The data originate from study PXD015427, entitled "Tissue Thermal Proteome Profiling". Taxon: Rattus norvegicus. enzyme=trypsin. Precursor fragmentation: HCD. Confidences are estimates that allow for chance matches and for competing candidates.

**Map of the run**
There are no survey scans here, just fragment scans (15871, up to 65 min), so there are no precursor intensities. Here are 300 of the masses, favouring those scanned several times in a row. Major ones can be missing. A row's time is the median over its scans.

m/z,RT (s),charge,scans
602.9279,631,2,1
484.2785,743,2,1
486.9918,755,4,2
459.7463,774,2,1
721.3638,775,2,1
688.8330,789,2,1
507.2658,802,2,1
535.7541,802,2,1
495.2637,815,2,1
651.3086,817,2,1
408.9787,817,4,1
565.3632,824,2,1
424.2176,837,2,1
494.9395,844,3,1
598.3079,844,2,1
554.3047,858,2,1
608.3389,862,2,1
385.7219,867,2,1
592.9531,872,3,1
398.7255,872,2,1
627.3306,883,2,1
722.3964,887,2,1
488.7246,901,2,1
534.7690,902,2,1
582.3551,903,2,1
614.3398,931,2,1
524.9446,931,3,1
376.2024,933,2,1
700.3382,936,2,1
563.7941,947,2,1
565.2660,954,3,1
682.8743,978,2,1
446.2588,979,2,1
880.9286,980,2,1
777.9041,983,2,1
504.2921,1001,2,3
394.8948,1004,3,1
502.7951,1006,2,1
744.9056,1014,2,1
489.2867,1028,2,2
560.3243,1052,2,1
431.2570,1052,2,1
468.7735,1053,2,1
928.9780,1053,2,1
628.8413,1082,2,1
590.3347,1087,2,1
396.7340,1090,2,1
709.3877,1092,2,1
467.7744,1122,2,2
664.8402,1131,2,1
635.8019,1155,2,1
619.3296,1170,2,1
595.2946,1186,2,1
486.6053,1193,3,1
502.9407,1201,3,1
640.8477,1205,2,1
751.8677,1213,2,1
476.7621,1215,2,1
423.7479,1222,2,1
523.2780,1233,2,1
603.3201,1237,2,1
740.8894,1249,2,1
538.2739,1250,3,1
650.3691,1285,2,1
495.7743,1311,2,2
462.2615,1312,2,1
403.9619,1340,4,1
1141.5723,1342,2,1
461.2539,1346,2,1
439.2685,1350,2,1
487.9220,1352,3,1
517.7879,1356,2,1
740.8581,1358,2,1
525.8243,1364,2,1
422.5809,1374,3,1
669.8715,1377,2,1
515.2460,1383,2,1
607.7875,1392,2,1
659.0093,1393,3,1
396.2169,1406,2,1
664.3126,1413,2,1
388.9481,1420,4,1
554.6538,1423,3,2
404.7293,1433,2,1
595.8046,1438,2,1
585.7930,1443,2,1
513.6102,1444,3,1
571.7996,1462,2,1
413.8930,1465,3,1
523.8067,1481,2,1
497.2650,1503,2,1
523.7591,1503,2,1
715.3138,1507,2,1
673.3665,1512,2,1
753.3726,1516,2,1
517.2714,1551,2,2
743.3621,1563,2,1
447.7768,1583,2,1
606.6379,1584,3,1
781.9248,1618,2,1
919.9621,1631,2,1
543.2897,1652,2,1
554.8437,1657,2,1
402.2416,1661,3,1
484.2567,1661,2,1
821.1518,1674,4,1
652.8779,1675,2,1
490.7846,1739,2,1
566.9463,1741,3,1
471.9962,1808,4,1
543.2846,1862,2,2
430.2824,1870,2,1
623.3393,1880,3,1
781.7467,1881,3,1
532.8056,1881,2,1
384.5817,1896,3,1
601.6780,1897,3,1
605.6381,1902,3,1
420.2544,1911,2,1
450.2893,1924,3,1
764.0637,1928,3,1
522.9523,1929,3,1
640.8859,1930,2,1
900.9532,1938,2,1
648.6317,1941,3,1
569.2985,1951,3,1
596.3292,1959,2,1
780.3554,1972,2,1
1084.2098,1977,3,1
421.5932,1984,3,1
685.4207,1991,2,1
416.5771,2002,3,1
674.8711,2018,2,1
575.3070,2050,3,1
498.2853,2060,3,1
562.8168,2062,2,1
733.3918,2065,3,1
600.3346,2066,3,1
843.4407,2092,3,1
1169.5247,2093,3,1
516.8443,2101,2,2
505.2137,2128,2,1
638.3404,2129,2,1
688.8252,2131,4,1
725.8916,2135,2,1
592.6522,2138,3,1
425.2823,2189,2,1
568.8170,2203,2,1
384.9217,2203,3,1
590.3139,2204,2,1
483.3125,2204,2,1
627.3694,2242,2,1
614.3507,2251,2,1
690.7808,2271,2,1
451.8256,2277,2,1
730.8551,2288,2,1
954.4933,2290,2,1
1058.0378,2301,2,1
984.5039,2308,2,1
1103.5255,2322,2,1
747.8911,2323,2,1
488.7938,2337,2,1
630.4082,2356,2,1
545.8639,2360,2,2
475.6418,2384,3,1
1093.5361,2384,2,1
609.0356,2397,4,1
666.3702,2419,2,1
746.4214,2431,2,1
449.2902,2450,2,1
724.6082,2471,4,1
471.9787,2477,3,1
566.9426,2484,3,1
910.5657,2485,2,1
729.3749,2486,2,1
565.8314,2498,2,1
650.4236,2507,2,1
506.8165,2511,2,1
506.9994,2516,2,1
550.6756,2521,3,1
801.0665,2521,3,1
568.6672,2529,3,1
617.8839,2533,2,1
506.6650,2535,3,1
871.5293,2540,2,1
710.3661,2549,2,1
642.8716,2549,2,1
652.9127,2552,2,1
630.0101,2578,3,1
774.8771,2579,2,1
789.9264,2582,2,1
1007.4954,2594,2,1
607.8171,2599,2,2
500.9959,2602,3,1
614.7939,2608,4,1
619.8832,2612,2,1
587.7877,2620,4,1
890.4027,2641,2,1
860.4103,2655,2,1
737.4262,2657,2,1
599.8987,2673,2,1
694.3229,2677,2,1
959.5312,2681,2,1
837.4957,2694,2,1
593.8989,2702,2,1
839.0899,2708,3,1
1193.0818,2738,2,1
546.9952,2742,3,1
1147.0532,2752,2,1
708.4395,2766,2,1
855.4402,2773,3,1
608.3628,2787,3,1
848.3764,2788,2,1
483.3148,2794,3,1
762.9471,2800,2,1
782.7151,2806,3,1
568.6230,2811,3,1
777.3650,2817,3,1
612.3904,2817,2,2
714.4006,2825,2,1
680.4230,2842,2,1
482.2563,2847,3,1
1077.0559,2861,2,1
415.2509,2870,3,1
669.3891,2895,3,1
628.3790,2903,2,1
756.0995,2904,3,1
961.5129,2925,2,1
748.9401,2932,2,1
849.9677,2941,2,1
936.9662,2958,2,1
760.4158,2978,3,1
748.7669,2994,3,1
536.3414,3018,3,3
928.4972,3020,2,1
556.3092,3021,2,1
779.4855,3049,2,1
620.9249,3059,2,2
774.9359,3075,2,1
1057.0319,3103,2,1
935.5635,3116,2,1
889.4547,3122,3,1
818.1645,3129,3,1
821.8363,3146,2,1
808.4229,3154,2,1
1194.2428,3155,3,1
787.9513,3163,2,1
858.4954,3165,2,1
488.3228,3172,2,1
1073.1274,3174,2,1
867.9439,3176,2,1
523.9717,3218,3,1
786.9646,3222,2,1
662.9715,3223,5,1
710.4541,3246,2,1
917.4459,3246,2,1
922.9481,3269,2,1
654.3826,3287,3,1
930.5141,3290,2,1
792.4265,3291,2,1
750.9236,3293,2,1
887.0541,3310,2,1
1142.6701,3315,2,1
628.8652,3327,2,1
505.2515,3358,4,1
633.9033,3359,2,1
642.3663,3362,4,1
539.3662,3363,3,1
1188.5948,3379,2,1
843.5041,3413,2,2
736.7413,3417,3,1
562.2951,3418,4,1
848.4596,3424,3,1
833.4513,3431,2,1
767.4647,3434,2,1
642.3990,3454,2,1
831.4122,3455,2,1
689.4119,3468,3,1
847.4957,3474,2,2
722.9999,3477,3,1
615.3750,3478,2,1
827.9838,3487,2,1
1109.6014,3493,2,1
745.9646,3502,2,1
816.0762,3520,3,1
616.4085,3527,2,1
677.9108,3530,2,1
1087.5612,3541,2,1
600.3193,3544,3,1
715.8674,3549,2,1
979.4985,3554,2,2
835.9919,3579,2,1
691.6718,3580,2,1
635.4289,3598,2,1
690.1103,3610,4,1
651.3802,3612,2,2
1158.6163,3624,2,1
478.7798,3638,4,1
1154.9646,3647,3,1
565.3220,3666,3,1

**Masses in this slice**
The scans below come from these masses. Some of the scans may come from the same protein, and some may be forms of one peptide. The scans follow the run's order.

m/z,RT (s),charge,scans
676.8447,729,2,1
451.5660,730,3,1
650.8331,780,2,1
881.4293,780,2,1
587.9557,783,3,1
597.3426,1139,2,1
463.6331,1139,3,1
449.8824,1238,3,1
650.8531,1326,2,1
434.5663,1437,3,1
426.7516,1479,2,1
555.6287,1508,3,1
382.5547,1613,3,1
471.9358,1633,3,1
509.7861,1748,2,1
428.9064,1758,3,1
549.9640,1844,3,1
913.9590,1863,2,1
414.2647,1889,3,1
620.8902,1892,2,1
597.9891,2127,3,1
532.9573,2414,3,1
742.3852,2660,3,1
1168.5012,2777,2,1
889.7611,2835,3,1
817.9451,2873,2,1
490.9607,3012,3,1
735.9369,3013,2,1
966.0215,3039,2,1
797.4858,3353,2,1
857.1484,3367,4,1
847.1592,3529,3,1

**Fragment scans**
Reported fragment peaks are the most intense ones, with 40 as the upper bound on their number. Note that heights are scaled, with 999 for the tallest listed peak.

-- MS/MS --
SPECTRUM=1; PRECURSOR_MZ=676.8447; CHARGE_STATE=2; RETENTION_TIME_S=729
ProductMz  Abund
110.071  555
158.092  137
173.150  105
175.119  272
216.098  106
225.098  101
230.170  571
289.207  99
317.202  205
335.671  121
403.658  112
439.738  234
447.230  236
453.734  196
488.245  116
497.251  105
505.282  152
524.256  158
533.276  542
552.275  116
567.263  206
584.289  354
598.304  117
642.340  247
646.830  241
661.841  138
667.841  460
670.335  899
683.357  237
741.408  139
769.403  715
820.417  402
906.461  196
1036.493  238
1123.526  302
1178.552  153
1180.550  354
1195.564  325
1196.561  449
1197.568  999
Ion assignments:
175.119: y1
447.230: y4
584.289: y5
683.357: y6
820.417: y7
1036.493: y9
317.202: b1
533.276: b3
670.335: b4
769.403: b5
906.461: b6
453.734: b6^2+
497.251: b7^2+
158.092: y1-NH3
567.263: y5-NH3
488.245: b7-H2O^2+
552.275: b8-H2O^2+
289.207: a1
505.282: a3
642.340: a4
741.408: a5
667.841: parent-H2O^2+
216.098: internal SQ
225.098: internal HS
110.071: immonium H
230.170: whole tag
ID: (+229.16)-SSEHVHSQGR
How sure: 0.99
Alternatives: n/a
Source protein: ER membrane protein complex subunit 1 (Emc1, A0A8I5ZYA8)

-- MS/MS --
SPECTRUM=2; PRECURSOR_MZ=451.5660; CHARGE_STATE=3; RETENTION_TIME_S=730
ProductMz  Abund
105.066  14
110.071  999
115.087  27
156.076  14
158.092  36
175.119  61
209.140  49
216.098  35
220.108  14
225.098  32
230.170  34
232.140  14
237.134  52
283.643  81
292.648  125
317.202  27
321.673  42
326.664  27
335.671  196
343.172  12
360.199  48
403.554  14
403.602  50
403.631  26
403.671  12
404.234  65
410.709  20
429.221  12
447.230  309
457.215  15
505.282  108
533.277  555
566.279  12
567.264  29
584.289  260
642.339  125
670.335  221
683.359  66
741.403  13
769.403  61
The same neutral mass as scan 1, in a different charge state and at about the same time. Shared peaks include scan 1's b1, b3, b4, b5, y1, y4, y5 and y6.
Ion assignments:
175.119: y1
232.140: y2
360.199: y3
447.230: y4
584.289: y5
292.648: y5^2+
683.359: y6
410.709: y7^2+
317.202: b1
404.234: b2
533.277: b3
670.335: b4
335.671: b4^2+
769.403: b5
158.092: y1-NH3
343.172: y3-NH3
429.221: y4-H2O
566.279: y5-H2O
567.264: y5-NH3
283.643: y5-H2O^2+
326.664: b4-H2O^2+
505.282: a3
642.339: a4
209.140: internal HV-CO
216.098: internal SQ
225.098: internal HS
237.134: internal HV
110.071: immonium H
230.170: whole tag
ID: (+229.16)-SSEHVHSQGR
How sure: 0.99
Alternatives: n/a
Source protein: ER membrane protein complex subunit 1 (Emc1, A0A8I5ZYA8)

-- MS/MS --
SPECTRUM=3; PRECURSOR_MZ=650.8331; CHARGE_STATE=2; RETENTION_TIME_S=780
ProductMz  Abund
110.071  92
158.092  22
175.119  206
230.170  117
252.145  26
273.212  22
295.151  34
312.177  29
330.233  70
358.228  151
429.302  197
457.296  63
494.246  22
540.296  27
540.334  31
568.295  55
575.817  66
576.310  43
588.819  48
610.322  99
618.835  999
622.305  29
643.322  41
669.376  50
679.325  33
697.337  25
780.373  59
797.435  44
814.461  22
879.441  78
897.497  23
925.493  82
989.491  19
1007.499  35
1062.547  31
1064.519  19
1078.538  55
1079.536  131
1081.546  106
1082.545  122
Ion assignments:
175.119: y1
312.177: y2
568.295: y4
697.337: y5
358.228: b1
457.296: b2
989.491: b6
158.092: y1-NH3
295.151: y2-NH3
679.325: y5-H2O
780.373: y6-CH4SO
879.441: y7-CH4SO
540.334: b3-CH4SO
669.376: b4-CH4SO
797.435: b5-CH4SO
925.493: b6-CH4SO
1062.547: b7-CH4SO
330.233: a1
429.302: a2
618.835: parent-CH4SO^2+
110.071: immonium H
230.170: whole tag
ID: (+229.16)-QVM(+15.99)EQQHR
How sure: 0.99
Alternatives: n/a
Source protein: Ena/VASP-like protein (Evl, O08719)

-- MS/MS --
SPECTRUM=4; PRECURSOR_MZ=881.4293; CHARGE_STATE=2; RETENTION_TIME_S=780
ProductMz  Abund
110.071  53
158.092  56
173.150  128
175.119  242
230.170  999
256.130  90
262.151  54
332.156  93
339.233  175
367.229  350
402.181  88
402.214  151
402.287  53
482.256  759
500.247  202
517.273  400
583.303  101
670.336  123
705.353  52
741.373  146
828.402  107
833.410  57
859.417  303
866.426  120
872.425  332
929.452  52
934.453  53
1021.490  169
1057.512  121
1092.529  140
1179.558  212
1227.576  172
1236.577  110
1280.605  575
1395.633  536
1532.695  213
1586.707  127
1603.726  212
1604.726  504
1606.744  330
Ion assignments:
175.119: y1
262.151: y2
517.273: y5
705.353: y7
833.410: y8
934.453: y9
1021.490: y10
1092.529: y11
1179.558: y12
1280.605: y13
1395.633: y14
367.229: b1
482.256: b2
583.303: b3
670.336: b4
741.373: b5
828.402: b6
929.452: b7
1057.512: b8
158.092: y1-NH3
332.156: y3-NH3
402.214: y4-H2O
500.247: y5-NH3
1227.576: b10-H2O
339.233: a1
872.425: parent-H2O^2+
256.130: internal PAS
110.071: immonium H
230.170: whole tag
ID: (+229.16)-HDTSASTQSTPASSR
How sure: 0.99
Alternatives: n/a
Source protein: Spectrin beta chain (Sptbn1, A6JQC5)

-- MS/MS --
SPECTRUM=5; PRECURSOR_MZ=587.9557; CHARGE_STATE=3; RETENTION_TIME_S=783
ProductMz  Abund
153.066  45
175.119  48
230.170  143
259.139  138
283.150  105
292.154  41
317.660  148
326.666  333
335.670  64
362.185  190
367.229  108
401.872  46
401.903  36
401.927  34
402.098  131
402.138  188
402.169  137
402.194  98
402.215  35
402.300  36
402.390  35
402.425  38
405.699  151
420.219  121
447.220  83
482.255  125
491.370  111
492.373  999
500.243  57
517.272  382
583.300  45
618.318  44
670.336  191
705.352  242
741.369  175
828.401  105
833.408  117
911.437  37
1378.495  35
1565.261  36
The same neutral mass as scan 4, in a different charge state and at about the same time. Shared peaks include scan 4's b3, b4, b5, b6, y1, y5, y7 and y8.
Ion assignments:
175.119: y1
420.219: y4
517.272: y5
259.139: y5^2+
618.318: y6
705.352: y7
833.408: y8
367.229: b1
482.255: b2
583.300: b3
292.154: b3^2+
670.336: b4
335.670: b4^2+
741.369: b5
828.401: b6
500.243: y5-NH3
283.150: b3-H2O^2+
326.666: b4-H2O^2+
362.185: b5-H2O^2+
405.699: b6-H2O^2+
911.437: b7-H2O
230.170: whole tag
ID: (+229.16)-HDTSASTQSTPASSR
How sure: 0.99
Alternatives: n/a
Source protein: Spectrin beta chain (Sptbn1, A6JQC5)

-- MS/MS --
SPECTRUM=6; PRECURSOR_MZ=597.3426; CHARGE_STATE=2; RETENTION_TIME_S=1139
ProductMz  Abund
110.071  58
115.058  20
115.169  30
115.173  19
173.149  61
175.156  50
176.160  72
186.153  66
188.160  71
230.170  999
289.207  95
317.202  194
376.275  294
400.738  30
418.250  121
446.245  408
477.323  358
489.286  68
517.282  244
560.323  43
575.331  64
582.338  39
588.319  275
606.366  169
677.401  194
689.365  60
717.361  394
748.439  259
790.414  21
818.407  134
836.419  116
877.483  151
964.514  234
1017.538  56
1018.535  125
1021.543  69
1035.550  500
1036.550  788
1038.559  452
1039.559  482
Ion assignments:
376.275: y1
477.323: y2
606.366: y3
677.401: y4
748.439: y5
877.483: y6
317.202: b1
446.245: b2
517.282: b3
588.319: b4
717.361: b5
818.407: b6
289.207: a1
418.250: a2
489.286: a3
560.323: a4
689.365: a5
790.414: a6
230.170: whole tag
ID: (+229.16)-SEAAETK(+229.16)
How sure: 0.99
Alternatives: n/a
Source protein: MAP7 domain-containing protein 1 (Map7d1, A0A8I5ZM56)

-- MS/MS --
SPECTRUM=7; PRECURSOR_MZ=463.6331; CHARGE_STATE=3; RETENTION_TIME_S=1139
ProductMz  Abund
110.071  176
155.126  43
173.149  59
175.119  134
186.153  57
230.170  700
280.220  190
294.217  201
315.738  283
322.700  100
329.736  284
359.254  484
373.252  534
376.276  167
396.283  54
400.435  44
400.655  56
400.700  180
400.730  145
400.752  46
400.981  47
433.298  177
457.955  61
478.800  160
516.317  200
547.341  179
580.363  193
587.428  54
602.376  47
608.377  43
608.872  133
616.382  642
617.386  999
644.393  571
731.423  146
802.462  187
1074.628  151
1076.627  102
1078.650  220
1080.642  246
Ion assignments:
376.276: y1
433.298: y2
547.341: y3
644.393: y4
322.700: y4^2+
731.423: y5
802.462: y6
587.428: b1
294.217: b1^2+
329.736: b2^2+
373.252: b3^2+
478.800: b5^2+
457.955: parent-NH3^3+
230.170: whole tag
ID: (+229.16)-K(+229.16)ASPNGK(+229.16)
How sure: 0.99
Alternatives: n/a
Source protein: Beta-arrestin-1 (Arrb1, P29066)

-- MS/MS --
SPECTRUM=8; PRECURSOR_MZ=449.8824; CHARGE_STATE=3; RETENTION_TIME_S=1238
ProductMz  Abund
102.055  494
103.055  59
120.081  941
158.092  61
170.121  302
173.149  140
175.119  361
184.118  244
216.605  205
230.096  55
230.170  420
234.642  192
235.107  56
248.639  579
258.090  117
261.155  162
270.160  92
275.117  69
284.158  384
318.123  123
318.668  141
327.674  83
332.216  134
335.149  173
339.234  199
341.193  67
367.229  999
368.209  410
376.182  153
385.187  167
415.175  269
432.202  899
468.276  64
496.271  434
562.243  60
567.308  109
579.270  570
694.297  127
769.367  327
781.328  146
Ion assignments:
175.119: y1
335.149: y2
432.202: y3
216.605: y3^2+
579.270: y4
694.297: y5
781.328: y6
367.229: b1
184.118: b1^2+
496.271: b2
248.639: b2^2+
567.308: b3
284.158: b3^2+
327.674: b4^2+
769.367: b5
385.187: b5^2+
158.092: y1-NH3
318.123: y2-NH3
415.175: y3-NH3
562.243: y4-NH3
318.668: b4-H2O^2+
376.182: b5-H2O^2+
339.234: a1
468.276: a2
230.096: internal PC(+57.02)-CO
258.090: internal PC(+57.02)
102.055: immonium E
120.081: immonium F
230.170: whole tag
ID: (+229.16)-HEASDFPC(+57.02)R
How sure: 0.99
Alternatives: n/a
Source protein: Tyrosine-protein phosphatase non-receptor type 1 (Ptpn1, P20417)

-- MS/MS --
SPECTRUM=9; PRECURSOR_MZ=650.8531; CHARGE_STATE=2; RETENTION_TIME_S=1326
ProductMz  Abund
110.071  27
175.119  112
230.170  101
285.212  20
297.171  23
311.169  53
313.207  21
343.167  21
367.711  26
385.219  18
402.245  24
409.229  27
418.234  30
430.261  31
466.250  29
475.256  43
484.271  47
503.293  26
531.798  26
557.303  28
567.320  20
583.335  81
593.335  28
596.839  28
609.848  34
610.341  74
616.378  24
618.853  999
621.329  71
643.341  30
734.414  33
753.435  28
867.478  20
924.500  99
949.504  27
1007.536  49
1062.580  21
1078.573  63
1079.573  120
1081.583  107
Ion assignments:
175.119: y1
402.245: y3
503.293: y4
616.378: y5
753.435: y6
867.478: y7
924.500: y8
343.167: b4^2+
385.219: y3-NH3
484.271: b3-CH4SO
621.329: b4-CH4SO
734.414: b5-CH4SO
949.504: b7-CH4SO
618.853: parent-CH4SO^2+
110.071: immonium H
230.170: whole tag
ID: (+229.16)-M(+15.99)GNHLTNLR
How sure: 0.90
Alternatives: n/a
Source protein: Rho family-interacting cell polarization regulator 2 (Ripor2, Q7TP54) (or a close relative)

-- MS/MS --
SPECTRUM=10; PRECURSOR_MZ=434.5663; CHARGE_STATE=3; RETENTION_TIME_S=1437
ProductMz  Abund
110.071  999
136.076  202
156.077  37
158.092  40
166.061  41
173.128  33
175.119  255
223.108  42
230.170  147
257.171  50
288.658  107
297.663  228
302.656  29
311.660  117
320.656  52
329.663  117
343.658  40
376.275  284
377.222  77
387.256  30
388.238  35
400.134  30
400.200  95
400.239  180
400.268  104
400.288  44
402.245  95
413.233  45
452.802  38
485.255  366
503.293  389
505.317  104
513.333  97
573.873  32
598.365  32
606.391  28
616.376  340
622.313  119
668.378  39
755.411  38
Relative to scan 9, the neutral mass is about 0.99 Da heavier. Recurring here: scan 9's y1, y3, y4 and y5. Shifted by that mass, divided by the ion's charge: that scan's b4^2+ to 343.658.
Ion assignments:
175.119: y1
402.245: y3
503.293: y4
616.376: y5
377.222: y6^2+
343.658: b4^2+
400.200: b5^2+
158.092: y1-NH3
598.365: y5-H2O
485.255: b3-CH4SO
622.313: b4-CH4SO
413.233: parent-CH4SO^3+
110.071: immonium H
230.170: whole tag
ID: (+229.16)-M(+15.99)GN(+0.98)HLTNLR
How sure: 0.95
Alternatives: n/a
Source protein: Rho family-interacting cell polarization regulator 2 (Ripor2, Q7TP54) (or a close relative)

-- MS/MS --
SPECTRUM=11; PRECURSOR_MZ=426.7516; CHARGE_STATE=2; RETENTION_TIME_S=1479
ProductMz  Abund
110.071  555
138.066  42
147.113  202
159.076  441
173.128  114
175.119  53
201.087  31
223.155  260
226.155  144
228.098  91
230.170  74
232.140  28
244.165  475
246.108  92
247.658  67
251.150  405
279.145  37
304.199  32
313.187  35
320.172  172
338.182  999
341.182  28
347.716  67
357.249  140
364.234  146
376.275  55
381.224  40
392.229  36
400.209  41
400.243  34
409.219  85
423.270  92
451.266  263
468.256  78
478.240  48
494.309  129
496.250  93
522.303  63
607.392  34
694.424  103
Ion assignments: no ion series assigned
ID: unidentified

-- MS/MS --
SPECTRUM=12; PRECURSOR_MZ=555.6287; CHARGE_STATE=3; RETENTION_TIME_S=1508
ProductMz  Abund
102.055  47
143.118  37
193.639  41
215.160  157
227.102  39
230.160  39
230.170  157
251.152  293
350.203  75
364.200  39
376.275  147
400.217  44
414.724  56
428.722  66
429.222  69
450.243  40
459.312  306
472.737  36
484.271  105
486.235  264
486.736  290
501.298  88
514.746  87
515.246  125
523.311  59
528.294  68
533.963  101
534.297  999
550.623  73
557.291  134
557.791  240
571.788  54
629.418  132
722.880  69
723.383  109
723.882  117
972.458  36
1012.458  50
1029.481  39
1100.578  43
Ion assignments:
376.275: y1
523.311: y2
193.639: b1^2+
501.298: b2
251.152: b2^2+
364.200: b4^2+
428.722: b5^2+
486.235: b6^2+
514.746: b7^2+
459.312: y2-CH4SO
629.418: y4-CH4SO
484.271: b2-NH3
533.963: parent-CH4SO^3+
102.055: immonium E
230.170: whole tag
429.222: b5^2+ 13C
486.736: b6^2+ 13C
515.246: b7^2+ 13C
534.297: parent-CH4SO^3+ 13C
ID: (+229.16)-RDPEEDGIM(+15.99)K(+229.16) isolated at M+1
How sure: 0.99
Alternatives: n/a
Source protein: Cohesin subunit SA (Stag2, A0A0G2K4D9)

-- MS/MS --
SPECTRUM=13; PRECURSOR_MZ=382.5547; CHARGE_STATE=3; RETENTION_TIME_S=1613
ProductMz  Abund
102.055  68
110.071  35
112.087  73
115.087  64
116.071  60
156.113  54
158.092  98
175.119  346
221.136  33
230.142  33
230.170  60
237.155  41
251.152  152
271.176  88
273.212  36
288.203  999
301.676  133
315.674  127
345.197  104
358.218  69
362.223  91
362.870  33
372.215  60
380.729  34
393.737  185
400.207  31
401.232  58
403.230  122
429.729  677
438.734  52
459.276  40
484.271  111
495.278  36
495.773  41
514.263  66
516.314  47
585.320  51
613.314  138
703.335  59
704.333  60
Ion assignments:
175.119: y1
288.203: y2
403.230: y3
516.314: y4
401.232: y6^2+
345.197: b1
251.152: b2^2+
315.674: b3^2+
372.215: b4^2+
429.729: b5^2+
158.092: y1-NH3
271.176: y2-NH3
484.271: b2-NH3
613.314: b3-NH3
514.263: internal RELD
102.055: immonium E
112.087: immonium R-NH3
230.170: whole tag
ID: (+229.16)-DRELDLR
How sure: 0.99
Alternatives: n/a
Source protein: RCG24640, isoform CRA_d (rCG_24640, A6JBN9)

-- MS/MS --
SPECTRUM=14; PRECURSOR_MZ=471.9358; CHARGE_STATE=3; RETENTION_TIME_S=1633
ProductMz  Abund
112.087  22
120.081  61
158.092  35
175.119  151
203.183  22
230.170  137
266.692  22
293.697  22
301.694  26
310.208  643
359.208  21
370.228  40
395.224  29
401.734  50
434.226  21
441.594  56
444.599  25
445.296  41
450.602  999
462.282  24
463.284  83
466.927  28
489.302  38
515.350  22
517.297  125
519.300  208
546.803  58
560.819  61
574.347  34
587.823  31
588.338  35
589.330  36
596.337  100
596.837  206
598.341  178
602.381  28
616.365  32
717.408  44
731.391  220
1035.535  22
Ion assignments:
175.119: y1
266.692: y2^2+
310.208: y3^2+
519.300: y7^2+
434.226: b2
158.092: y1-NH3
515.350: y2-NH3
602.381: y3-NH3
301.694: y3-NH3^2+
717.408: y4-NH3
359.208: y4-NH3^2+
370.228: b2-CH4SO
517.297: b3-CH4SO
616.365: b4-CH4SO
731.391: b5-CH4SO
450.602: parent-CH4SO^3+
112.087: immonium R-NH3
120.081: immonium F
230.170: whole tag
ID: (+229.16)-M(+15.99)GFVDSK(+229.16)R
How sure: 0.99
Alternatives: n/a
Source protein: Dipeptidyl peptidase 4 (Dpp4, P14740)

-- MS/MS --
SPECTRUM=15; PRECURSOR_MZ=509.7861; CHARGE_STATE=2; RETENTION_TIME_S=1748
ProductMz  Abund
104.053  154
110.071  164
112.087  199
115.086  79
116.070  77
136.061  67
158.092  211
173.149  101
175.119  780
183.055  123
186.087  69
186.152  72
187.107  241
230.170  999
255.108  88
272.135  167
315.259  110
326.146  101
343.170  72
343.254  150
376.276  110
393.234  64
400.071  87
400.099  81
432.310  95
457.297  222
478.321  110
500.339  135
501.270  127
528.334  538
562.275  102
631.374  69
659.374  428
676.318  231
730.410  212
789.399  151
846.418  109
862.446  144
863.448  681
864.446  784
Ion assignments:
175.119: y1
562.275: y5
676.318: y6
343.254: b1
457.297: b2
528.334: b3
659.374: b4
730.410: b5
158.092: y1-NH3
272.135: y2-NH3
343.170: y3-NH3
315.259: a1
500.339: a3
631.374: a4
501.270: parent-NH3^2+
186.087: internal NA
104.053: immonium M
112.087: immonium R-NH3
230.170: whole tag
ID: (+229.16)-LNAMANR
How sure: 0.99
Alternatives: n/a
Source protein: Phosphatidylinositol-3,5-bisphosphate 3-phosphatase MTMR6 (Mtmr6, A0A0G2JXT6)

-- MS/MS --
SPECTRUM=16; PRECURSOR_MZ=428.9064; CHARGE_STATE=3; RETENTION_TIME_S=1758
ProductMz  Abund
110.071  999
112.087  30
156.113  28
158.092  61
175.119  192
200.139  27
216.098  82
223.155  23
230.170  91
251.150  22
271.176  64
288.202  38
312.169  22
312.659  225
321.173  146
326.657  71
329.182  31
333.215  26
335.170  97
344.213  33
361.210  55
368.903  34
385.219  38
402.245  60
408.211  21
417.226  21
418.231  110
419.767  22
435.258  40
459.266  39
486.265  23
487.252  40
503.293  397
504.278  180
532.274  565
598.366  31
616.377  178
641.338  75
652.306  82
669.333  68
Relative to scan 9, the neutral mass is about 15.99 Da lighter. Shared peaks include scan 9's y1, y3, y4 and y5. Moved by the same mass, divided by the ion's charge: that scan's b4^2+ to 335.170.
Ion assignments:
175.119: y1
288.202: y2
402.245: y3
503.293: y4
616.377: y5
361.210: b1
418.231: b2
532.274: b3
669.333: b4
335.170: b4^2+
158.092: y1-NH3
271.176: y2-NH3
385.219: y3-NH3
486.265: y4-NH3
598.366: y5-H2O
652.306: b4-NH3
326.657: b4-NH3^2+
333.215: a1
504.278: a3
641.338: a4
216.098: internal TN
223.155: internal HL-CO
251.150: internal HL
329.182: internal LTN
110.071: immonium H
112.087: immonium R-NH3
230.170: whole tag
ID: (+229.16)-MGNHLTNLR
How sure: 0.99
Alternatives: n/a
Source protein: Rho family-interacting cell polarization regulator 2 (Ripor2, Q7TP54) (or a close relative)

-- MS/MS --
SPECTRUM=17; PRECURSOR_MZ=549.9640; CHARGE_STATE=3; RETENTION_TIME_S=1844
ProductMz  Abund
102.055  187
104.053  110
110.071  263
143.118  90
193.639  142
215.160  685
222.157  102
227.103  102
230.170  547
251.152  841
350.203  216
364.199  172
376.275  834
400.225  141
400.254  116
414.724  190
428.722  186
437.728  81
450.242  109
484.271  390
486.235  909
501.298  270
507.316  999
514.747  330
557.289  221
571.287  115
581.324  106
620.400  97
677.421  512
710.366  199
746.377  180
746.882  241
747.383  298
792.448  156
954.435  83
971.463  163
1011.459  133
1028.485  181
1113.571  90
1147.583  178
Ion assignments:
376.275: y1
507.316: y2
620.400: y3
677.421: y4
792.448: y5
1147.583: y8
193.639: b1^2+
501.298: b2
251.152: b2^2+
364.199: b4^2+
428.722: b5^2+
971.463: b6
486.235: b6^2+
1028.485: b7
514.747: b7^2+
571.287: b8^2+
484.271: b2-NH3
581.324: b3-NH3
710.366: b4-NH3
954.435: b6-NH3
1011.459: b7-NH3
227.103: internal PE
102.055: immonium E
104.053: immonium M
230.170: whole tag
ID: (+229.16)-RDPEEDGIMK(+229.16)
How sure: 0.99
Alternatives: n/a
Source protein: Cohesin subunit SA (Stag2, A0A0G2K4D9)

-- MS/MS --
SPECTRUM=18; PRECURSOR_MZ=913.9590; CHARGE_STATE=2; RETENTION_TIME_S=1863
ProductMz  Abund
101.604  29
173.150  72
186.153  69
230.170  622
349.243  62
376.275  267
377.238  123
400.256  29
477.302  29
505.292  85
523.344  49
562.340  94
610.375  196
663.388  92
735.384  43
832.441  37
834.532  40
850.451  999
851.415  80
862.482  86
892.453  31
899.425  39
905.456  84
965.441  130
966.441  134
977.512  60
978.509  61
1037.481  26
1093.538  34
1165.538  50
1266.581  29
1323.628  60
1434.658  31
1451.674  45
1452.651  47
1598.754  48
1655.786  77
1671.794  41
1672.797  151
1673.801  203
Ion assignments:
376.275: y1
562.340: y3
663.388: y4
862.482: y6
977.512: y7
377.238: b1
505.292: b2
735.384: b4
965.441: b6
349.243: a1
477.302: a2
905.456: parent-NH3^2+
230.170: whole tag
966.441: b6 13C
978.509: y7 13C
ID: (+229.16)-FQTEDDAQTGEK(+229.16)
How sure: 0.99
Alternatives: n/a
Source protein: Scribble planar cell polarity protein (Scrib, A0ABK0LKA1)

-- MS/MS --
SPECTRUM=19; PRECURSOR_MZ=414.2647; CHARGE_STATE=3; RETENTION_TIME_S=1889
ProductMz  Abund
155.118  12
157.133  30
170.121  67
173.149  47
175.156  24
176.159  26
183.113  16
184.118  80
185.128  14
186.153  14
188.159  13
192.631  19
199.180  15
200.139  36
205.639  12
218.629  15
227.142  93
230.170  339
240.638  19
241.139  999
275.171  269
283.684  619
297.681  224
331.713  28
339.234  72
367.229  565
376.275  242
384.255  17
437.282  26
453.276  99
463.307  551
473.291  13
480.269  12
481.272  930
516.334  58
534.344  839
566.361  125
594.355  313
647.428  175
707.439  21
Ion assignments:
376.275: y1
463.307: y2
534.344: y3
647.428: y4
367.229: b1
184.118: b1^2+
481.272: b2
241.139: b2^2+
594.355: b3
297.681: b3^2+
707.439: b4
516.334: y3-H2O
339.234: a1
453.276: a2
566.361: a3
157.133: internal LA-CO
185.128: internal LA
230.170: whole tag
ID: (+229.16)-HNLLASK(+229.16)
How sure: 0.99
Alternatives: n/a
Source protein: Spectrin beta chain (Sptbn1, A6JQC5)

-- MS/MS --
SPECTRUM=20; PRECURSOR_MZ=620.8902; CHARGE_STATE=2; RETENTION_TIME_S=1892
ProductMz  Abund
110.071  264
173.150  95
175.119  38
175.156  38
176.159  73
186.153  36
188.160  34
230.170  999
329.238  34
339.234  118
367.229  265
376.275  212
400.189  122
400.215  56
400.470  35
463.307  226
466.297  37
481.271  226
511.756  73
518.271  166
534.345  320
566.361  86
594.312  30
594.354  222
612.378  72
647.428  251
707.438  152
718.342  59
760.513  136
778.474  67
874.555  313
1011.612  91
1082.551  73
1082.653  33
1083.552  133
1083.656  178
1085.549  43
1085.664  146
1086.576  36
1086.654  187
Same neutral mass as scan 19, in a different charge state and at about the same time. Recurring here: that scan's b1, b2, b3, b4, y1, y2, y3 and y4.
Ion assignments:
376.275: y1
463.307: y2
534.345: y3
647.428: y4
760.513: y5
874.555: y6
367.229: b1
481.271: b2
594.354: b3
707.438: b4
778.474: b5
339.234: a1
566.361: a3
612.378: parent-NH3^2+
110.071: immonium H
230.170: whole tag
ID: (+229.16)-HNLLASK(+229.16)
How sure: 0.99
Alternatives: n/a
Source protein: Spectrin beta chain (Sptbn1, A6JQC5)

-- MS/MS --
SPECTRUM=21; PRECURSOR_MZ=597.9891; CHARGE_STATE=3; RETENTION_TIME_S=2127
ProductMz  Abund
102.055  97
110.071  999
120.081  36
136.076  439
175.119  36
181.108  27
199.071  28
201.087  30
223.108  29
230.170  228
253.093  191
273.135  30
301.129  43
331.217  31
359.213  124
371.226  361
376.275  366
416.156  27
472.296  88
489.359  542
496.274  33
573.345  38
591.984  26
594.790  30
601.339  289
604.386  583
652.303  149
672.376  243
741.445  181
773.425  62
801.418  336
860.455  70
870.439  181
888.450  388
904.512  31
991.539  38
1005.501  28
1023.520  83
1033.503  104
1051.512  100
Ion assignments:
376.275: y1
489.359: y2
604.386: y3
741.445: y4
371.226: y4^2+
904.512: y5
991.539: y6
496.274: y6^2+
359.213: b1
472.296: b2
601.339: b3
672.376: b4
801.418: b5
888.450: b6
1051.512: b7
594.790: b8^2+
652.303: b9^2+
870.439: b6-H2O
1033.503: b7-H2O
331.217: a1
573.345: a3
773.425: a5
860.455: a6
1023.520: a7
591.984: parent-H2O^3+
201.087: internal EA
253.093: internal HD
273.135: internal YH-CO
301.129: internal YH
416.156: internal YHD
102.055: immonium E
110.071: immonium H
136.076: immonium Y
230.170: whole tag
ID: (+229.16)-ELEAESYHDIK(+229.16)
How sure: 0.99
Alternatives: n/a
Source protein: Spectrin beta chain (Sptbn1, A6JQC5)

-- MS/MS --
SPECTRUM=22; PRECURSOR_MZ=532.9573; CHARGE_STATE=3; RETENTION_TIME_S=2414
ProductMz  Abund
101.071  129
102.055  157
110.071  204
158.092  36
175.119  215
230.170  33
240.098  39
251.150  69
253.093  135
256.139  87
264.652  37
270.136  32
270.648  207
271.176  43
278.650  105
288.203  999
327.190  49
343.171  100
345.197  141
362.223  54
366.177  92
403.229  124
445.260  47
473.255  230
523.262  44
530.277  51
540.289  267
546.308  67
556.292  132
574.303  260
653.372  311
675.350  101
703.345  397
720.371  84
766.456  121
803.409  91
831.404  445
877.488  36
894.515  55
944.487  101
Ion assignments:
175.119: y1
288.203: y2
403.229: y3
540.289: y4
270.648: y4^2+
653.372: y5
327.190: y5^2+
766.456: y6
894.515: y7
345.197: b1
473.255: b2
574.303: b3
703.345: b4
831.404: b5
944.487: b6
158.092: y1-NH3
271.176: y2-NH3
523.262: y4-NH3
877.488: y7-NH3
556.292: b3-H2O
445.260: a2
546.308: a3
675.350: a4
803.409: a5
251.150: internal LH
253.093: internal HD
366.177: internal LHD
101.071: immonium Q
102.055: immonium E
110.071: immonium H
230.170: whole tag
ID: (+229.16)-DQTEQILHDIR
How sure: 0.99
Alternatives: n/a
Source protein: Trifunctional purine biosynthetic protein adenosine-3 (Gart, A6JLG8)

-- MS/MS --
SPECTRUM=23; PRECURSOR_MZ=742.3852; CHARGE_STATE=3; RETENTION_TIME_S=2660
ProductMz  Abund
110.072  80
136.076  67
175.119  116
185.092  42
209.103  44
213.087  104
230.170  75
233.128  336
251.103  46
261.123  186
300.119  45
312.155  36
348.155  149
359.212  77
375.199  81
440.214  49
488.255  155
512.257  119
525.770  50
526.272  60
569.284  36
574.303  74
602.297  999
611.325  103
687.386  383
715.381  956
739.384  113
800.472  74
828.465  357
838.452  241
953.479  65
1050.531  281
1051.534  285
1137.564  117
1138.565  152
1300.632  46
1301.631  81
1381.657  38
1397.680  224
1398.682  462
Ion assignments:
175.119: y1
375.199: y3
512.257: y4
611.325: y5
739.384: y6
838.452: y7
953.479: y8
1050.531: y9
525.770: y9^2+
1137.564: y10
569.284: y10^2+
1300.632: y11
1397.680: y12
359.212: b1
488.255: b2
602.297: b3
715.381: b4
828.465: b5
574.303: a3
687.386: a4
800.472: a5
185.092: internal SP
209.103: internal HA
213.087: internal PD
233.128: internal PY-CO
251.103: internal YS
261.123: internal PY
300.119: internal SPD
312.155: internal PDV
348.155: internal PYS
440.214: internal PDVQ
110.072: immonium H
136.076: immonium Y
230.170: whole tag
526.272: y9^2+ 13C
1051.534: y9 13C
1138.565: y10 13C
ID: (+229.16)-EENLIPYSPDVQVHAER
How sure: 0.99
Alternatives: n/a
Source protein: ER membrane protein complex subunit 1 (Emc1, A0A8I5ZYA8)

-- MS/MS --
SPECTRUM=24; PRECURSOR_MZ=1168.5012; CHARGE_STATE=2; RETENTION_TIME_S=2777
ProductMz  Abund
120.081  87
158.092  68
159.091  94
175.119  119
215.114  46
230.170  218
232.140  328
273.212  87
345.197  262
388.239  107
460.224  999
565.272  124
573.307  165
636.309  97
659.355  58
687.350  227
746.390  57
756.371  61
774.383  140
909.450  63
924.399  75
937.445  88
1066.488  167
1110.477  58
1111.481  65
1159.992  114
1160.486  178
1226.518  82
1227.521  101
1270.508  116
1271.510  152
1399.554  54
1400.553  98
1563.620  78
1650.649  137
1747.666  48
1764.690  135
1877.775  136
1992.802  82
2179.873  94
Ion assignments:
175.119: y1
232.140: y2
565.272: y5
636.309: y6
924.399: y8
1110.477: y9
1270.508: y10
1399.554: y11
345.197: b1
460.224: b2
573.307: b3
687.350: b4
774.383: b5
937.445: b6
1066.488: b7
1226.518: b8
158.092: y1-NH3
215.114: y2-NH3
756.371: b5-H2O
659.355: a4
746.390: a5
909.450: a6
1159.992: parent-NH3^2+
120.081: immonium F
159.091: immonium W
230.170: whole tag
1111.481: y9 13C
1160.486: parent-NH3^2+ 13C
1227.521: b8 13C
1271.510: y10 13C
ID: (+229.16)-DDINSYEC(+57.02)WC(+57.02)QAGFEGR
How sure: 0.99
Alternatives: n/a
Source protein: Coagulation factor IX (F9, P16296)

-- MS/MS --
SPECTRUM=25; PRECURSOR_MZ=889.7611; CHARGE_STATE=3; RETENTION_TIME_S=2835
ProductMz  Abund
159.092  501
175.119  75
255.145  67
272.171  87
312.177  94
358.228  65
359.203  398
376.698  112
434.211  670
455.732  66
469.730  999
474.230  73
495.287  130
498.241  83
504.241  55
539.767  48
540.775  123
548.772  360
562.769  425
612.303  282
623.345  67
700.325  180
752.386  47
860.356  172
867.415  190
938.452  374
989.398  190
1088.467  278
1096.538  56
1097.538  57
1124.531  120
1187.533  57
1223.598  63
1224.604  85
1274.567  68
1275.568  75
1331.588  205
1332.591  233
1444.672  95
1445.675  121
Ion assignments:
175.119: y1
272.171: y2
359.203: y3
474.230: y4
700.325: y6
860.356: y7
989.398: y8
1088.467: y9
1187.533: y10
1274.567: y11
1331.588: y12
1444.672: y13
358.228: b1
495.287: b2
623.345: b3
312.177: b3^2+
752.386: b4
376.698: b4^2+
867.415: b5
434.211: b5^2+
938.452: b6
469.730: b6^2+
1124.531: b7
562.769: b7^2+
1223.598: b8
612.303: b8^2+
255.145: y2-NH3
1096.538: a7
159.092: immonium W
1097.538: a7 13C
1224.604: b8 13C
1275.568: y11 13C
1332.591: y12 13C
1445.675: y13 13C
ID: (+229.16)-QHQEDAWVIGSVVEC(+57.02)PEDSPR
How sure: 0.99
Alternatives: n/a
Source protein: Trifunctional purine biosynthetic protein adenosine-3 (Gart, A6JLG8)

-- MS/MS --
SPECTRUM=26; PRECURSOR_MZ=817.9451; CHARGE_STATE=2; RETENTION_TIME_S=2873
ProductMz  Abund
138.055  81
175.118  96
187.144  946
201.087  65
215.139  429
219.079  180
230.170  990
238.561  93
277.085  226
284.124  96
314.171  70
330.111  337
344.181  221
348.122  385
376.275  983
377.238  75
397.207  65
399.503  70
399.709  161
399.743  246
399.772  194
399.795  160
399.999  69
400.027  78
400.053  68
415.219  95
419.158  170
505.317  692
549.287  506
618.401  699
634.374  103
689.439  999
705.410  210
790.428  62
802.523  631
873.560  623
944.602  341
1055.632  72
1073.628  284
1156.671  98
Ion assignments:
376.275: y1
505.317: y2
618.401: y3
689.439: y4
802.523: y5
873.560: y6
944.602: y7
215.139: b2
344.181: b3
415.219: b4
1055.632: y8-H2O
1156.671: y9-CH4SO
397.207: b4-H2O
187.144: a2
201.087: internal EA
219.079: internal AM(+15.99)
277.085: internal M(+15.99)E
314.171: internal LEA
330.111: internal EAM(+15.99)-H2O
348.122: internal EAM(+15.99)
419.158: internal AM(+15.99)EA
230.170: whole tag
ID: TLEAM(+15.99)EAALALEK(+229.16)
How sure: 0.99
Alternatives: n/a
Source protein: Rho family-interacting cell polarization regulator 2 (Ripor2, Q7TP54) (or a close relative)

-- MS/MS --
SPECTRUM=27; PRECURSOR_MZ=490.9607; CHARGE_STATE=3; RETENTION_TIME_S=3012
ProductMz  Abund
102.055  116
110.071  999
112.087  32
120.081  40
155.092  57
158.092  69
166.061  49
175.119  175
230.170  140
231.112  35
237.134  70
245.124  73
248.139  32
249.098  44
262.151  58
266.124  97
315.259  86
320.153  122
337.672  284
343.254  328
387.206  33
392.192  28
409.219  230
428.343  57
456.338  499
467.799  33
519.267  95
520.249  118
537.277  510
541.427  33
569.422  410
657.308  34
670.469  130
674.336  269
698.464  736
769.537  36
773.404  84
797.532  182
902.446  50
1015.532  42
Ion assignments:
175.119: y1
262.151: y2
409.219: y3
537.277: y4
674.336: y5
337.672: y5^2+
773.404: y6
387.206: y6^2+
902.446: y7
1015.532: y8
343.254: b1
456.338: b2
569.422: b3
698.464: b4
797.532: b5
467.799: b6^2+
158.092: y1-NH3
245.124: y2-NH3
392.192: y3-NH3
519.267: y4-H2O
520.249: y4-NH3
657.308: y5-NH3
315.259: a1
428.343: a2
541.427: a3
670.469: a4
769.537: a5
237.134: internal VH
266.124: internal HQ
102.055: immonium E
110.071: immonium H
112.087: immonium R-NH3
120.081: immonium F
230.170: whole tag
ID: (+229.16)-LILEVHQFSR
How sure: 0.99
Alternatives: n/a
Source protein: Spectrin beta chain (Sptbn1, A6JQC5)

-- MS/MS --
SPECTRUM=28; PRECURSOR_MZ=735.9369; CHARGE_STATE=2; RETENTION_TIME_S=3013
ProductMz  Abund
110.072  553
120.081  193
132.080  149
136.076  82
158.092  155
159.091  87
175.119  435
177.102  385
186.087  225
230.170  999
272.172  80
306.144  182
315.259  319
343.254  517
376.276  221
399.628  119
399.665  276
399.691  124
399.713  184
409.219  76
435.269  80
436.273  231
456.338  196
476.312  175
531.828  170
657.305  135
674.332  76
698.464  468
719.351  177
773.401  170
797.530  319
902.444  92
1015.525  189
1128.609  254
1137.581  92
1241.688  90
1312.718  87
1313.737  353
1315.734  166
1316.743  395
The same neutral mass as scan 27, at another charge and at about the same time. The peaks in common include that scan's b4, b5, y1, y3, y5, y6, y7 and y8.
Ion assignments:
175.119: y1
409.219: y3
674.332: y5
773.401: y6
902.444: y7
1015.525: y8
1128.609: y9
343.254: b1
456.338: b2
698.464: b4
797.530: b5
531.828: b7^2+
158.092: y1-NH3
657.305: y5-NH3
315.259: a1
110.072: immonium H
120.081: immonium F
230.170: whole tag
ID: (+229.16)-LILEVHQFSR
How sure: 0.99
Alternatives: n/a
Source protein: Spectrin beta chain (Sptbn1, A6JQC5)

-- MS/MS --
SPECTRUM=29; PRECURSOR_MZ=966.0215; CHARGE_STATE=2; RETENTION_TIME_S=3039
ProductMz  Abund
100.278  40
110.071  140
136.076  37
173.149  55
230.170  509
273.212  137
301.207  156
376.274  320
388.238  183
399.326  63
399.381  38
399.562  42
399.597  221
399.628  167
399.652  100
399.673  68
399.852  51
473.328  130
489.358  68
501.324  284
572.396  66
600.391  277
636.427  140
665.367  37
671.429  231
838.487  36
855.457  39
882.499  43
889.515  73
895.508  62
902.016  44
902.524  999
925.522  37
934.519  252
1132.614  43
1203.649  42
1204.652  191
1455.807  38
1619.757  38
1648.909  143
Ion assignments:
376.274: y1
489.358: y2
636.427: y3
838.487: y5
895.508: y6
301.207: b1
388.238: b2
501.324: b3
600.391: b4
671.429: b5
273.212: a1
473.328: a3
572.396: a4
230.170: whole tag
ID: (+229.16)-ASLVAM(+15.99)M(+15.99)AGSDFIK(+229.16)
How sure: 0.99
Alternatives: n/a
Source protein: deoxyribose-phosphate aldolase (Dera, F1M1H0)

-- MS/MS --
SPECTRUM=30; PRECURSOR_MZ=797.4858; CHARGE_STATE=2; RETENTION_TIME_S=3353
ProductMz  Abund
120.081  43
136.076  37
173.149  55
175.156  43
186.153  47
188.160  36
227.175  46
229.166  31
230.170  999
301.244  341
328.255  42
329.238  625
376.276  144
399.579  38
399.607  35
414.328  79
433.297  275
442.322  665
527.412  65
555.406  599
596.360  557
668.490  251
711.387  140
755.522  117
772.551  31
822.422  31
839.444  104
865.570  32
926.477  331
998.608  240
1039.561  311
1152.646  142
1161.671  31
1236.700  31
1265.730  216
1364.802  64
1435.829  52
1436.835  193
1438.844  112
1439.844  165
Ion assignments:
376.276: y1
433.297: y2
596.360: y3
711.387: y4
839.444: y5
926.477: y6
1039.561: y7
1152.646: y8
1265.730: y9
329.238: b1
442.322: b2
555.406: b3
668.490: b4
755.522: b5
998.608: b7
1161.671: b8
822.422: y5-NH3
865.570: b6-H2O
301.244: a1
414.328: a2
527.412: a3
227.175: internal LL
136.076: immonium Y
230.170: whole tag
ID: (+229.16)-VLLLSQDYGK(+229.16)
How sure: 0.99
Alternatives: n/a
Source protein: Spectrin beta chain (Sptbn1, A6JQC5)

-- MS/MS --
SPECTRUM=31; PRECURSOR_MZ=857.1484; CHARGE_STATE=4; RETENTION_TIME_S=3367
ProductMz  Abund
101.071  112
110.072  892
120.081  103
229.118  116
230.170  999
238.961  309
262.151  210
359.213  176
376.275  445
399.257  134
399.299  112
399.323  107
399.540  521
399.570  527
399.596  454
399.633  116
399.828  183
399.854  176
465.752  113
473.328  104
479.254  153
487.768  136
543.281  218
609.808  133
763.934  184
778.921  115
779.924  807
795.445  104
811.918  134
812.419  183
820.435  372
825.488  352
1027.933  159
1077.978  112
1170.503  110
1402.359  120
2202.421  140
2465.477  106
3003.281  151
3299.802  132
Ion assignments:
262.151: y2
359.213: b1
820.435: b5
479.254: b6^2+
543.281: b7^2+
101.071: immonium Q
110.072: immonium H
120.081: immonium F
230.170: whole tag
ID: (+229.16)-ELFSNHQWVSEESC(+57.02)EDEDILAREESR isolated at M+2
How sure: 0.60
Alternatives: n/a
Source protein: Tyrosine-protein phosphatase non-receptor type 1 (Ptpn1, P20417), if the peptide is right

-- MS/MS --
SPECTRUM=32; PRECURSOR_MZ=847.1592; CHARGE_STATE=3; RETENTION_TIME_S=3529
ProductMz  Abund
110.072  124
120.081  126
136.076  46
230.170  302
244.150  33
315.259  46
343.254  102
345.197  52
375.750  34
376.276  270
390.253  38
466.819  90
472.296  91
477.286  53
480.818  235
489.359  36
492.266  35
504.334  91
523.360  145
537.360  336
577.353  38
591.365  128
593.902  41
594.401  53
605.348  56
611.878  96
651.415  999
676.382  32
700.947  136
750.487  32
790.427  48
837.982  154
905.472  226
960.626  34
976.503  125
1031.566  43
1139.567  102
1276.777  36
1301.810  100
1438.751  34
Ion assignments:
376.276: y1
504.334: y2
591.365: y3
905.472: y6
976.503: y7
1139.567: y8
790.427: y12^2+
750.487: b2
375.750: b2^2+
960.626: b4
480.818: b4^2+
537.360: b5^2+
593.902: b6^2+
1301.810: b7
651.415: b7^2+
700.947: b8^2+
136.076: immonium Y
230.170: whole tag
594.401: b6^2+ 13C
ID: (+229.16)-K(+229.16)YPLLIDVYAGPC(+57.02)SQK(+229.16)
How sure: 0.99
Alternatives: n/a
Source protein: Dipeptidyl peptidase 4 (Dpp4, P14740)

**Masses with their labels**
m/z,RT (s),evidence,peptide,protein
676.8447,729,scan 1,(+229.16)-SSEHVHSQGR,Emc1
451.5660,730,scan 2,(+229.16)-SSEHVHSQGR,Emc1
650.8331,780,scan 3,(+229.16)-QVM(+15.99)EQQHR,Evl
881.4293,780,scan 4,(+229.16)-HDTSASTQSTPASSR,Sptbn1
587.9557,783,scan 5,(+229.16)-HDTSASTQSTPASSR,Sptbn1
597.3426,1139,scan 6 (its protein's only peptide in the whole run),(+229.16)-SEAAETK(+229.16),Map7d1 (rests on one peptide)
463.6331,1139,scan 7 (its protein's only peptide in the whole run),(+229.16)-K(+229.16)ASPNGK(+229.16),Arrb1 (rests on one peptide)
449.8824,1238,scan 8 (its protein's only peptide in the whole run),(+229.16)-HEASDFPC(+57.02)R,Ptpn1 (rests on one peptide)
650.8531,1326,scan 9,(+229.16)-M(+15.99)GNHLTNLR,Ripor2 (or a close relative)
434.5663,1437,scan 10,(+229.16)-M(+15.99)GN(+0.98)HLTNLR,Ripor2 (or a close relative)
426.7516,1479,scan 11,unlabelled,-
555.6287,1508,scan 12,(+229.16)-RDPEEDGIM(+15.99)K(+229.16) isolated at M+1,Stag2
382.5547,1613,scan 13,(+229.16)-DRELDLR,"RCG24640, isoform CRA_d (A6JBN9)"
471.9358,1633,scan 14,(+229.16)-M(+15.99)GFVDSK(+229.16)R,Dpp4
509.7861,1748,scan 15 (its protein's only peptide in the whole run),(+229.16)-LNAMANR,Mtmr6 (rests on one peptide)
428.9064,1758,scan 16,(+229.16)-MGNHLTNLR,Ripor2 (or a close relative)
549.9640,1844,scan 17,(+229.16)-RDPEEDGIMK(+229.16),Stag2
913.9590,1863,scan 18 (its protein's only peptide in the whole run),(+229.16)-FQTEDDAQTGEK(+229.16),Scrib (rests on one peptide)
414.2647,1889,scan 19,(+229.16)-HNLLASK(+229.16),Sptbn1
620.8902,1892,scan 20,(+229.16)-HNLLASK(+229.16),Sptbn1
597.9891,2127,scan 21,(+229.16)-ELEAESYHDIK(+229.16),Sptbn1
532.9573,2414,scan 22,(+229.16)-DQTEQILHDIR,Gart
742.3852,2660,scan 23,(+229.16)-EENLIPYSPDVQVHAER,Emc1
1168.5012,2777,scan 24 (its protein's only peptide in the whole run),(+229.16)-DDINSYEC(+57.02)WC(+57.02)QAGFEGR,F9 (rests on one peptide)
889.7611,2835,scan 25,(+229.16)-QHQEDAWVIGSVVEC(+57.02)PEDSPR,Gart
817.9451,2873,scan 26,TLEAM(+15.99)EAALALEK(+229.16),Ripor2 (or a close relative)
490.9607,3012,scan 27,(+229.16)-LILEVHQFSR,Sptbn1
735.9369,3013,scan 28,(+229.16)-LILEVHQFSR,Sptbn1
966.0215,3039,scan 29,(+229.16)-ASLVAM(+15.99)M(+15.99)AGSDFIK(+229.16),Dera
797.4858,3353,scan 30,(+229.16)-VLLLSQDYGK(+229.16),Sptbn1
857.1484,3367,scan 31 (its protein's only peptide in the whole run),(+229.16)-ELFSNHQWVSEESC(+57.02)EDEDILAREESR isolated at M+2 (uncertain),"Ptpn1, if the peptide is right (rests on one peptide)"
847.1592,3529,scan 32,(+229.16)-K(+229.16)YPLLIDVYAGPC(+57.02)SQK(+229.16),Dpp4

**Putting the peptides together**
- Scans 1, 2 and 23: 2 peptides of ER membrane protein complex subunit 1 (Emc1, A0A8I5ZYA8). These scans cover residues 718-727 and 895-911 of its 996 residues.
- Scans 4, 5, 19, 20, 21, 27, 28 and 30: 5 peptides of Spectrin beta chain (Sptbn1, A6JQC5). These scans cover residues 487-497, 549-558, 1479-1485, 2015-2024 and 2310-2324 of its 2363 residues.
- Scans 9, 10, 16 and 26: 2 peptides of Rho family-interacting cell polarization regulator 2 (Ripor2, Q7TP54). These scans cover residues 1220-1232 and 1272-1280 of its 1310 residues. Each could also come from a close relative.
- Scans 14 and 32: 2 peptides of Dipeptidyl peptidase 4 (Dpp4, P14740). These scans cover residues 540-555 and 617-624 of its 767 residues.
- Scans 22 and 25: 2 peptides of Trifunctional purine biosynthetic protein adenosine-3 (Gart, A6JLG8). These scans cover residues 744-775 of its 1010 residues.